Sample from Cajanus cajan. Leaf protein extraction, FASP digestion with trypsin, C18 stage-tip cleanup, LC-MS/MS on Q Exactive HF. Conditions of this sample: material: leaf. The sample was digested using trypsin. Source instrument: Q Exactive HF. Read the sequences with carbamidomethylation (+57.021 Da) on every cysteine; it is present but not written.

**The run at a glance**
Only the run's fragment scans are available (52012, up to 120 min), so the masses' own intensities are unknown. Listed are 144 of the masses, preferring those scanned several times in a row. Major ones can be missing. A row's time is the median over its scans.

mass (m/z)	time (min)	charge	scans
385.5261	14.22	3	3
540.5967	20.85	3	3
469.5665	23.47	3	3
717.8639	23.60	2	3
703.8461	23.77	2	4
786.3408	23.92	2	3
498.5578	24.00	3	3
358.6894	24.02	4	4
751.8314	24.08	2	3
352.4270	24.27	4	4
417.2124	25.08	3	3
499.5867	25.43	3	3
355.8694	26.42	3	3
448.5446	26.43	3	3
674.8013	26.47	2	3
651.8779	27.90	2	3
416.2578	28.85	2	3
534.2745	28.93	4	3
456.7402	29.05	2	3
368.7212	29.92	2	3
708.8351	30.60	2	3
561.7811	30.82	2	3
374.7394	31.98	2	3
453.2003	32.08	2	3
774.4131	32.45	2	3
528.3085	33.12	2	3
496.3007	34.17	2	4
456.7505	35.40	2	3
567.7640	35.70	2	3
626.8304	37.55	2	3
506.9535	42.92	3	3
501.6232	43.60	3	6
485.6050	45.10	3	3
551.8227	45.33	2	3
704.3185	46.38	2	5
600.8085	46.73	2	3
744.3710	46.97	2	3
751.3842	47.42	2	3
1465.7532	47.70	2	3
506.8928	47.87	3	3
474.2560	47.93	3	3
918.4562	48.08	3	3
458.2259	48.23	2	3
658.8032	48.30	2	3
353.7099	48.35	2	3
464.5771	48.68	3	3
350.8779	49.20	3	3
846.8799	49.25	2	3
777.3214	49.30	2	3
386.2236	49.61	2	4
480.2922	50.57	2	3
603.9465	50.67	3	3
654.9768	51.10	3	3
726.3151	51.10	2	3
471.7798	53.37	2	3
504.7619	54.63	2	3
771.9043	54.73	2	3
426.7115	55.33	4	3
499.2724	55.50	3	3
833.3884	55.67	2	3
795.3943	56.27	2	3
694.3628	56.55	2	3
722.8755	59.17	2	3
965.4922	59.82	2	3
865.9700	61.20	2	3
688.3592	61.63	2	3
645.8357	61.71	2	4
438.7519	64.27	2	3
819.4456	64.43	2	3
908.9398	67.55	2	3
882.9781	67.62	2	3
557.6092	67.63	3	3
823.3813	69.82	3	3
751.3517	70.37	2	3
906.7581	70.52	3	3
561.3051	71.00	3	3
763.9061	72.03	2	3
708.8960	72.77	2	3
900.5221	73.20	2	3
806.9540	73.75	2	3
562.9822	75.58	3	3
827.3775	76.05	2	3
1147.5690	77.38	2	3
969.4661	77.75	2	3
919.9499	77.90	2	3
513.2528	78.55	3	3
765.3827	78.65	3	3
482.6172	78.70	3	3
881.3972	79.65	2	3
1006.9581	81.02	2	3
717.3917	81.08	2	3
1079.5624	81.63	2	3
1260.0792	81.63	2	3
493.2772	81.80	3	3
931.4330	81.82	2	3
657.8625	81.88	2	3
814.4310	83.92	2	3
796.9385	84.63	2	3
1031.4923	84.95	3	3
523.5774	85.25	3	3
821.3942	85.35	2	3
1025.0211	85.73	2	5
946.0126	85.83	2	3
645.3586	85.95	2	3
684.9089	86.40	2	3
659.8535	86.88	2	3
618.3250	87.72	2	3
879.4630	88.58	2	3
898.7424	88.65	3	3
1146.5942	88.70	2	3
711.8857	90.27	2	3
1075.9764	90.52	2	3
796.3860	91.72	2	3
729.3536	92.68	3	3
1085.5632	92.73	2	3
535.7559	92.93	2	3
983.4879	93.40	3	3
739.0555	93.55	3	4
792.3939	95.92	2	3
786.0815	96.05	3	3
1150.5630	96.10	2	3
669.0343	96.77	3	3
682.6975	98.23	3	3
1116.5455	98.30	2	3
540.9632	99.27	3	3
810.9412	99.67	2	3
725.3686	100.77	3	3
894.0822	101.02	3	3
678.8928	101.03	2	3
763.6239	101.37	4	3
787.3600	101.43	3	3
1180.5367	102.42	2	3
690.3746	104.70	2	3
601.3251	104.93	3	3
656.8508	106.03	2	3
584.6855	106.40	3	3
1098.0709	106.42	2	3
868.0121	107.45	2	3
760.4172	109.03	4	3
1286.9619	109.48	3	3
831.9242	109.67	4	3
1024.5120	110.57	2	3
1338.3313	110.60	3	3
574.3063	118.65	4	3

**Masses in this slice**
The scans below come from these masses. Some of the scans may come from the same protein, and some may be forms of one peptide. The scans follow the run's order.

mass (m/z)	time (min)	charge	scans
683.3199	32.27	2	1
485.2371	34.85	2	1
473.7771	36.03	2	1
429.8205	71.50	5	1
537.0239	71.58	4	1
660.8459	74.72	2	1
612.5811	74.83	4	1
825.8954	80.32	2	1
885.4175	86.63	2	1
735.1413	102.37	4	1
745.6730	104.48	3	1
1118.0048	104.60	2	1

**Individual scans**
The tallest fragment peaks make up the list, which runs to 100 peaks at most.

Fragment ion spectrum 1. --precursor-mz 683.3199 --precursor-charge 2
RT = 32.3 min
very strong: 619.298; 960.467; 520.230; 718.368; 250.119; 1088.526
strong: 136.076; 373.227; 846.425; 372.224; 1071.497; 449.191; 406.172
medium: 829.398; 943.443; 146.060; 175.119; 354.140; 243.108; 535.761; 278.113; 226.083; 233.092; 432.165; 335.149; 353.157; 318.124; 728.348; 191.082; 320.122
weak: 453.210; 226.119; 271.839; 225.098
Likeliest peptide: NYQNQVVANCR (almost certain)
Protein: Serine hydroxymethyltransferase (KK1_017457, A0A151T787)
Peak annotations: y1 (175.119), y2 (335.149), y3 (449.191), y4 (520.230), y5 (619.298), y6 (718.368), y8 (960.467), y9 (1088.526), b2 (278.113), b3 (406.172), y2-17 (318.124), y3-17 (432.165), y8-17 (943.443), y9-17 (1071.497), a2 (250.119), int QN (243.108), immonium Y (136.076)

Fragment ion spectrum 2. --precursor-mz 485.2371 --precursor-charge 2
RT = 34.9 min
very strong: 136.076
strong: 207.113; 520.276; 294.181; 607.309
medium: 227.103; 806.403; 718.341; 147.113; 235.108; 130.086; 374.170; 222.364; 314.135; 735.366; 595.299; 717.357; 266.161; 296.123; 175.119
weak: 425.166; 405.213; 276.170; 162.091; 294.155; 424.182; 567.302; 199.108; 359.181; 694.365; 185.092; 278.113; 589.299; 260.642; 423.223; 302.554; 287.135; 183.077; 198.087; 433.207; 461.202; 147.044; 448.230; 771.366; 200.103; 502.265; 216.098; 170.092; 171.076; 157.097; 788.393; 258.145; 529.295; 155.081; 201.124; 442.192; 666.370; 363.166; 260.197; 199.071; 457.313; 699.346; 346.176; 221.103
Likeliest peptide: YAQSPEFK (almost certain)
Protein: Serine hydroxymethyltransferase (KK1_017457, A0A151T787)
Peak annotations: y1 (147.113), y2 (294.181), y3 (423.223), y4 (520.276), y4^2 (260.642), y5 (607.309), y6 (735.366), y7 (806.403), b2 (235.108), b3 (363.166), y1-17 (130.086), y2-18 (276.170), y3-18 (405.213), y4-18 (502.265), y5-18 (589.299), y6-18 (717.357), y6-17 (718.341), y6-18^2 (359.181), y7-18 (788.393), a2 (207.113), int SP-28 (157.097), int SP (185.092), int QS-18 (198.087), int PE-28 (199.108), int AQ (200.103), int QS (216.098), int PE (227.103), int AQS (287.135), int SPE-18 (296.123), int SPE (314.135), int PEF (374.170), int QSPE (442.192), int SPEF (461.202), immonium Y (136.076)

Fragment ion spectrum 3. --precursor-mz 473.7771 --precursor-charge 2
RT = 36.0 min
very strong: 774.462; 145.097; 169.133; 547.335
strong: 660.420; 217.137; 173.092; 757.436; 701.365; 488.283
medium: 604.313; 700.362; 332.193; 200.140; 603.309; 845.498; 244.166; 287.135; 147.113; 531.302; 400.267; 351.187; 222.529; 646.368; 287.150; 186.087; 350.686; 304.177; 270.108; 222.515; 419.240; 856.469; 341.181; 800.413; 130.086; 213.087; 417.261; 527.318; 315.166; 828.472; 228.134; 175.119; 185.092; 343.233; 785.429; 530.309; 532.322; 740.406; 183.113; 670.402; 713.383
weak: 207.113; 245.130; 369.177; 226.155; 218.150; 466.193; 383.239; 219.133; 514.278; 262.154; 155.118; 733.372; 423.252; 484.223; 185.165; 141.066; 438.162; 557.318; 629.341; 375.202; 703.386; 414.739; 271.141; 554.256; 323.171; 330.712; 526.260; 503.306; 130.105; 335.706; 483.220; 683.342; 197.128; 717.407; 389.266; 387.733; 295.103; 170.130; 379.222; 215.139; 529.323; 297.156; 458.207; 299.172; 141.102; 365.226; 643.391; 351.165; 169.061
Likeliest peptide: TANLFRPK (almost certain)
Protein: Serine hydroxymethyltransferase (KK1_017457, A0A151T787)
Peak annotations: y1 (147.113), y2 (244.166), y3 (400.267), y4 (547.335), y5 (660.420), y5^2 (330.712), y6 (774.462), y6^2 (387.733), y7 (845.498), y7^2 (423.252), b2 (173.092), b3 (287.135), b6 (703.386), y1-17 (130.086), y2-18 (226.155), y3-17 (383.239), y4-18 (529.323), y4-17 (530.309), y5-17 (643.391), y6-17 (757.436), y6-17^2 (379.222), y7-17 (828.472), y7-17^2 (414.739), b3-17 (270.108), a2 (145.097), int AN (186.087), int NL-28 (200.140), int NL (228.134), int ANL (299.172), int FR (304.177), int NLF (375.202), int LFR (417.261), int NLFR (531.302)
Another precursor seems to contribute: IMPDGVNAK (2+), giving y2 (218.150), b2 (245.130), y3 (332.193), y5 (488.283), y6 (603.309), y7 (700.362)

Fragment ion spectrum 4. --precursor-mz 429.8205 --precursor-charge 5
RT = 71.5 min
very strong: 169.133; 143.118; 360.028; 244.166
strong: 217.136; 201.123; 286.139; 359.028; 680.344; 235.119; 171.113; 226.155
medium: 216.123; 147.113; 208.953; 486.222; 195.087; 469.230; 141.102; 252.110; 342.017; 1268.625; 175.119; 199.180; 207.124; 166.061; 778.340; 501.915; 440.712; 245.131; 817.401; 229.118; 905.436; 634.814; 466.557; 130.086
Likeliest peptide: IMGLDLPHGGHLSHGFMTPK (highly likely)
Protein: Serine hydroxymethyltransferase (KK1_017457, A0A151T787)
Peak annotations: y1 (147.113), y2 (244.166), y6 (680.344), y7 (817.401), y12 (1268.625), y12^2 (634.814), y13^3 (469.230), b2 (245.131), y1-17 (130.086), y2-18 (226.155), a2 (217.136), int HGG (252.110), int GLD (286.139), int PHGGH (486.222)

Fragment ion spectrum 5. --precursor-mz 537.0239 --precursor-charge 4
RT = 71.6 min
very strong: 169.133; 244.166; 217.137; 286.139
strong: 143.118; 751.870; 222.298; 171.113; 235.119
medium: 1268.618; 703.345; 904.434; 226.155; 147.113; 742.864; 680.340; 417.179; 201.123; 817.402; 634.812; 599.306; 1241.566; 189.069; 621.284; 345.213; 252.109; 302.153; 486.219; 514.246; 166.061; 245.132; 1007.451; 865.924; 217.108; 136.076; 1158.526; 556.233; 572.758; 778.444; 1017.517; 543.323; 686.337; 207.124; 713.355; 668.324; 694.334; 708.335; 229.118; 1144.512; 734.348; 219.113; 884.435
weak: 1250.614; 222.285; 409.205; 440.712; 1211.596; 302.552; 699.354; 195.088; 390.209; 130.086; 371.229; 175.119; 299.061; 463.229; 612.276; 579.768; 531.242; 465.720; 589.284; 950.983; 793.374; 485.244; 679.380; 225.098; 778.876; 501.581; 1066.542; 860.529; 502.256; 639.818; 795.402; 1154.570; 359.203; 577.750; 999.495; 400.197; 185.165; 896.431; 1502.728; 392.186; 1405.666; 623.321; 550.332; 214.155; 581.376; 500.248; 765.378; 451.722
Same neutral mass as scan 4, at another charge and at about the same time. Shared peaks include that scan's b2, y1, y2, y6, y7, y12 and y12^2.
Likeliest peptide: IMGLDLPHGGHLSHGFMTPK (almost certain)
Protein: Serine hydroxymethyltransferase (KK1_017457, A0A151T787)
Peak annotations: y1 (147.113), y2 (244.166), y3 (345.213), y5 (623.321), y6 (680.340), y7 (817.402), y7^2 (409.205), y8 (904.434), y9 (1017.517), y10 (1154.570), y11 (1211.596), y12 (1268.618), y12^2 (634.812), y13 (1405.666), y13^2 (703.345), y14 (1502.728), y14^2 (751.870), y14^3 (501.581), y16^2 (865.924), y18^2 (950.983), b2 (245.132), b3 (302.153), y1-17 (130.086), y2-18 (226.155), y7-18^2 (400.197), y12-18 (1250.614), y13-18^2 (694.334), y14-18^2 (742.864), a2 (217.137), int HGG (252.109), int GLD (286.139), int MGLD (417.179), int DLPH (463.229), int PHGGH (486.219), int PHGGHL (599.306)

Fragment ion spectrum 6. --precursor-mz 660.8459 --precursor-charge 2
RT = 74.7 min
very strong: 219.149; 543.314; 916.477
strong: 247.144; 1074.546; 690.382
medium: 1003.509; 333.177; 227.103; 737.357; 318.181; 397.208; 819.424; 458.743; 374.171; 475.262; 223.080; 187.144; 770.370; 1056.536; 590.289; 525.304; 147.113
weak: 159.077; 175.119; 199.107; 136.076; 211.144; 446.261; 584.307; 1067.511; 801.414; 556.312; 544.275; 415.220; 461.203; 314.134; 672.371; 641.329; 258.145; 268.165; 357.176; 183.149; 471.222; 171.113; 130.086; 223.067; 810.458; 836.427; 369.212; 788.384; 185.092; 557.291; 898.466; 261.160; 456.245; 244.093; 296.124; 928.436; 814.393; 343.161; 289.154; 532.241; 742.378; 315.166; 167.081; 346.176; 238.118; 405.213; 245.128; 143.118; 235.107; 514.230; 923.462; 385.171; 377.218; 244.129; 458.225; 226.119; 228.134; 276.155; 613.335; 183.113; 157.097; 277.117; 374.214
Likeliest peptide: FVASPEFPLGEK (almost certain)
Protein: Serine hydroxymethyltransferase (KK1_017457, A0A151T787)
Peak annotations: y1 (147.113), y2 (276.155), y3 (333.177), y4 (446.261), y5 (543.314), y6 (690.382), y7 (819.424), y8 (916.477), y8^2 (458.743), y9 (1003.509), y10 (1074.546), b2 (247.144), b3 (318.181), b4 (405.213), y1-17 (130.086), y2-18 (258.145), y3-18 (315.166), y5-18 (525.304), y6-18 (672.371), y7-18 (801.414), y8-18 (898.466), y10-18 (1056.536), a2 (219.149), a4 (377.218), int VA-28 (143.118), int SP-28 (157.097), int AS (159.077), int SP-18 (167.081), int VA (171.113), int PL-28 (183.149), int SP (185.092), int PE-28 (199.107), int PL (211.144), int PE (227.103), int FP (245.128), int PLG (268.165), int EF (277.117), int SPE-18 (296.124), int SPE (314.134), int PEF (374.171), int ASPE (385.171), int PLGE (397.208), int SPEF (461.203), int PEFP (471.222), int PEFPL (584.307), int PEFPLG (641.329)
Another precursor seems to contribute: TIDQVQEVGSSVFDTAQR (3+), giving y1 (175.119), y3 (374.214), b4 (458.225), y4 (475.262), b5 (557.291), y5 (590.289), y6 (737.357), b7 (814.393), y7 (836.427), y8 (923.462), y10 (1067.511)

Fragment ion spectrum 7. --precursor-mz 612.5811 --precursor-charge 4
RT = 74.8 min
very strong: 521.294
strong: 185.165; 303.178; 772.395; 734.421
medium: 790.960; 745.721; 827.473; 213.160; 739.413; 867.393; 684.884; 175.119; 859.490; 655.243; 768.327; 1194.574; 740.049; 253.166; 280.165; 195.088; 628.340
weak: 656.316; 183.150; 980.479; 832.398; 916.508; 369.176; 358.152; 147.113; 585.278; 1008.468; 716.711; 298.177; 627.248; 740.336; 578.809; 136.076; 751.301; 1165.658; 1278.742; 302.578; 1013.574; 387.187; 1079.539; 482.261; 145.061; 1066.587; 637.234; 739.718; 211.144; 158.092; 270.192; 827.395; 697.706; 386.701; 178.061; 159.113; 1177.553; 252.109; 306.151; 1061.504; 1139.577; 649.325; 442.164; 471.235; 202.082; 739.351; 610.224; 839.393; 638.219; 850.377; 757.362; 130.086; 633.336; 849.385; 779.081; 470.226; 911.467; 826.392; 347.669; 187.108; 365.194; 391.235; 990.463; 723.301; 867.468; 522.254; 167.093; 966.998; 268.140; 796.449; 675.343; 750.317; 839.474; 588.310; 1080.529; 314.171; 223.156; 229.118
Likeliest peptide: LVSGGSDNHLVLVDLRPSGIDGAR (almost certain)
Protein: Serine hydroxymethyltransferase (KK1_017457, A0A151T787)
Peak annotations: y1 (175.119), y3 (303.178), y6 (588.310), y7 (675.343), y8 (772.395), y8^2 (386.701), y10^2 (521.294), y11^2 (578.809), y12^2 (628.340), y13^2 (684.884), y14^2 (734.421), y15^2 (790.960), y16^2 (859.490), y17^2 (916.508), y20^3 (697.706), y21^3 (716.711), y22^3 (745.721), b2 (213.160), b9 (867.393), b10 (980.479), b11 (1079.539), y1-17 (158.092), y9-17 (911.467), y11-17 (1139.577), b9-18 (849.385), b9-17 (850.377), a2 (185.165), int SG (145.061), int VS-28 (159.113), int VS (187.108), int SGG (202.082), int DL (229.118), int NH (252.109), int LR (270.192), int NHL (365.194), int PSGID (470.226)

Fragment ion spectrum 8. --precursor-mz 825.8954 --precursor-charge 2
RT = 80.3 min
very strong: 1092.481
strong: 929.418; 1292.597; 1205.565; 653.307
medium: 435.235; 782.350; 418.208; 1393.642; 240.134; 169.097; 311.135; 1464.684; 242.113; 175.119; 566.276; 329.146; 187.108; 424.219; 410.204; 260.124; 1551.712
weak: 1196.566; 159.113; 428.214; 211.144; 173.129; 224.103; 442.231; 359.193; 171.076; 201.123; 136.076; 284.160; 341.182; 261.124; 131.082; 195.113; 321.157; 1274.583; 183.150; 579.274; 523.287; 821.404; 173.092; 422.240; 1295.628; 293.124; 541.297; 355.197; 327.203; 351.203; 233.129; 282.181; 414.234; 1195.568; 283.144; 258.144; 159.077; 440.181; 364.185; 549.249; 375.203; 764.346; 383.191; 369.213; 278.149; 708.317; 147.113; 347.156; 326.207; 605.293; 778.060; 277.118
Likeliest peptide: VSATSIYFESMPYR (almost certain)
Protein: Serine hydroxymethyltransferase (KK1_017457, A0A151T787)
Peak annotations: y1 (175.119), y3 (435.235), y4 (566.276), y5 (653.307), y6 (782.350), y7 (929.418), y8 (1092.481), y9 (1205.565), y10 (1292.597), y11 (1393.642), y12 (1464.684), y13 (1551.712), b2 (187.108), b3 (258.144), b4 (359.193), y2-17 (321.157), y3-17 (418.208), y4-17 (549.249), y6-18 (764.346), y10-18 (1274.583), b2-18 (169.097), b3-18 (240.134), b4-18 (341.182), b5-18 (428.214), b6-18 (541.297), a2 (159.113), int SA-28 (131.082), int SA (159.077), int AT (173.092), int SI-28 (173.129), int SI (201.123), int PY-28 (233.129), int SAT-18 (242.113), int SAT (260.124), int PY (261.124), int FE (277.118), int SATS (347.156), int SIY (364.185), int YFE (440.181), immonium Y (136.076)

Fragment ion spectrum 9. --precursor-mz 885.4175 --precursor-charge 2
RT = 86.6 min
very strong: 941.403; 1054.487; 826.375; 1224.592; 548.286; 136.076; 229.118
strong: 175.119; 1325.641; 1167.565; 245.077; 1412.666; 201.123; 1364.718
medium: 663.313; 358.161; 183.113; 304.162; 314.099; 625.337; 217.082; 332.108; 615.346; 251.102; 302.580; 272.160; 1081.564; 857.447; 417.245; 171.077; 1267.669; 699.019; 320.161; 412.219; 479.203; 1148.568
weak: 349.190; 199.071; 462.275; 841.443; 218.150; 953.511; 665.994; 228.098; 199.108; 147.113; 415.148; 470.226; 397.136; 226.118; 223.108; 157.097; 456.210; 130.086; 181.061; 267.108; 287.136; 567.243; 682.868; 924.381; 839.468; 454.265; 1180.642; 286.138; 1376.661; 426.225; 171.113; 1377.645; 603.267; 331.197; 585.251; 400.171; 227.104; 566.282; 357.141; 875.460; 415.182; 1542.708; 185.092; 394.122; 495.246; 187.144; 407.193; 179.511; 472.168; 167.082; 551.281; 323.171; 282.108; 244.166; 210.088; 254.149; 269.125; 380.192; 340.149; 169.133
Likeliest peptide: LDESTGLIDYDMLER (almost certain)
Protein: Serine hydroxymethyltransferase (KK1_017457, A0A151T787)
Peak annotations: y1 (175.119), y2 (304.162), y3 (417.245), y4 (548.286), y5 (663.313), y6 (826.375), y7 (941.403), y8 (1054.487), y9 (1167.565), y10 (1224.592), y11 (1325.641), y12 (1412.666), b2 (229.118), b3 (358.161), b6 (603.267), y2-17 (287.136), y7-17 (924.381), b3-18 (340.149), b6-18 (585.251), a2 (201.123), int GL (171.113), int ES-18 (199.071), int ES (217.082), int DE (245.077), int TGL-18 (254.149), int TGL (272.160), int DES-18 (314.099), int DES (332.108), int DYD (394.122), immonium Y (136.076)

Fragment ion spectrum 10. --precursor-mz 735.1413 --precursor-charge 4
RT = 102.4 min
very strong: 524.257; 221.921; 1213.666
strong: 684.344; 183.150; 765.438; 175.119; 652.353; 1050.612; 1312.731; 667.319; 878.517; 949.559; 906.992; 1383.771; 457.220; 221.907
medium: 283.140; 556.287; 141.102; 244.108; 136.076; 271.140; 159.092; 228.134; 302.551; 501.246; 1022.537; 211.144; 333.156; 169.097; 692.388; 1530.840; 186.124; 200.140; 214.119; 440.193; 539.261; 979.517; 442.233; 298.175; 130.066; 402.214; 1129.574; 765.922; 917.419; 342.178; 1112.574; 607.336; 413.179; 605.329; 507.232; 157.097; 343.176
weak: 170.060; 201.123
Likeliest peptide: WGVNVQPLSGSPANFAVYTAILKPHDR (almost certain)
Protein: Serine hydroxymethyltransferase (KK1_017457, A0A151T787)
Peak annotations: y1 (175.119), y4 (524.257), y5 (652.353), y6 (765.438), y7 (878.517), y8 (949.559), y9 (1050.612), y10 (1213.666), y10^2 (607.336), y11 (1312.731), y12 (1383.771), y12^2 (692.388), y13 (1530.840), y13^2 (765.922), y16^2 (906.992), y19^2 (1022.537), b2 (244.108), b3 (343.176), b4 (457.220), b5 (556.287), b6 (684.344), y4-17 (507.232), b4-17 (440.193), b5-17 (539.261), b6-17 (667.319), int PA-28 (141.102), int GV (157.097), int PA (169.097), int PL-28 (183.150), int VN-28 (186.124), int VQ-28 (200.140), int LS (201.123), int PL (211.144), int VN (214.119), int VQ (228.134), int GVN (271.140), int PAN (283.140), int PLS (298.175), int ANF (333.156), int NVQ (342.178), int PLSGS (442.233), int PANFA (501.246), immonium Y (136.076), immonium W (159.092)

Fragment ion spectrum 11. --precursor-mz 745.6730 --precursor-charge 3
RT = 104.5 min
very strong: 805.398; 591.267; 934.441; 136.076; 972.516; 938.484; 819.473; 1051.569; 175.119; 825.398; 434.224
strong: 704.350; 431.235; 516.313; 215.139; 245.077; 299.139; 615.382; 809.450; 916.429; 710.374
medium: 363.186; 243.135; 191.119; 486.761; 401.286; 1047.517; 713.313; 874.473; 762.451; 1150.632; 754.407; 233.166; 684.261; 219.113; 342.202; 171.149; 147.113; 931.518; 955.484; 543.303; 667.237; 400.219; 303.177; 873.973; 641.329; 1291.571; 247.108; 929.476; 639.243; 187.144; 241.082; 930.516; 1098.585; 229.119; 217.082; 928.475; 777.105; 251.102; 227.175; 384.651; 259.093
Likeliest peptide: YYGGNEFIDELETLCQQR (almost certain)
Protein: Serine hydroxymethyltransferase (KK1_017457, A0A151T787)
Peak annotations: y1 (175.119), y2 (303.177), y3 (431.235), y4 (591.267), y5 (704.350), y6 (805.398), y7 (934.441), y8 (1047.517), b6 (684.261), y7-18 (916.429), b6-17 (667.237), a2 (299.139), immonium Y (136.076)

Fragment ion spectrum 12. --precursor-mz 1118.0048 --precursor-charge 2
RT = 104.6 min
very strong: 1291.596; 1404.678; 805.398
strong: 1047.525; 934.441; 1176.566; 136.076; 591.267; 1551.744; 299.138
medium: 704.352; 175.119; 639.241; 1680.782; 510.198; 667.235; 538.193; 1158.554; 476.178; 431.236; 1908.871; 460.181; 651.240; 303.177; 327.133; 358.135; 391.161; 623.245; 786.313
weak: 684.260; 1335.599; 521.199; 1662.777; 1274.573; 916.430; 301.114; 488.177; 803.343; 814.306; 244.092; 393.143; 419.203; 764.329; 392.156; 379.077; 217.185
The same neutral mass as scan 11, at another charge and at about the same time. The peaks in common include that scan's y1, y2, y3, y4, y5, y6, y7 and y8.
Likeliest peptide: YYGGNEFIDELETLCQQR (almost certain)
Protein: Serine hydroxymethyltransferase (KK1_017457, A0A151T787)
Peak annotations: y1 (175.119), y2 (303.177), y3 (431.236), y4 (591.267), y5 (704.352), y6 (805.398), y7 (934.441), y8 (1047.525), y9 (1176.566), y10 (1291.596), y11 (1404.678), y12 (1551.744), y13 (1680.782), y16 (1908.871), b2 (327.133), b6 (684.260), y7-18 (916.430), y9-18 (1158.554), y10-17 (1274.573), y13-18 (1662.777), b5-17 (538.193), b6-17 (667.235), b7-17 (814.306), a2 (299.138), int NE (244.092), int GNE (301.114), int GGNE (358.135), int NEF (391.161), int YGGN (392.156), immonium Y (136.076)

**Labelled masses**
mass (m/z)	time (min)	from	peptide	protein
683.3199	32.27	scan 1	NYQNQVVANCR	Serine hydroxymethyltransferase (A0A151T787)
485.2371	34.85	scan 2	YAQSPEFK	Serine hydroxymethyltransferase (A0A151T787)
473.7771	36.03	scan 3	TANLFRPK	Serine hydroxymethyltransferase (A0A151T787)
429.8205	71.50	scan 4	IMGLDLPHGGHLSHGFMTPK	Serine hydroxymethyltransferase (A0A151T787)
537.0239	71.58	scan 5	IMGLDLPHGGHLSHGFMTPK	Serine hydroxymethyltransferase (A0A151T787)
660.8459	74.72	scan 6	FVASPEFPLGEK	Serine hydroxymethyltransferase (A0A151T787)
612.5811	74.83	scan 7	LVSGGSDNHLVLVDLRPSGIDGAR	Serine hydroxymethyltransferase (A0A151T787)
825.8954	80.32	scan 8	VSATSIYFESMPYR	Serine hydroxymethyltransferase (A0A151T787)
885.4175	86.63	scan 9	LDESTGLIDYDMLER	Serine hydroxymethyltransferase (A0A151T787)
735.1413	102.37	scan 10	WGVNVQPLSGSPANFAVYTAILKPHDR	Serine hydroxymethyltransferase (A0A151T787)
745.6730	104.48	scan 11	YYGGNEFIDELETLCQQR	Serine hydroxymethyltransferase (A0A151T787)
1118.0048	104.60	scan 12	YYGGNEFIDELETLCQQR	Serine hydroxymethyltransferase (A0A151T787)

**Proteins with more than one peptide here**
- Scans 1, 2, 3, 4, 5, 6, 7, 8, 9, 10, 11 and 12: 10 peptides of Serine hydroxymethyltransferase (KK1_017457, A0A151T787). These scans cover residues 135-152, 164-210, 213-249, 361-379, 392-415 and 493-504 of its 524 residues.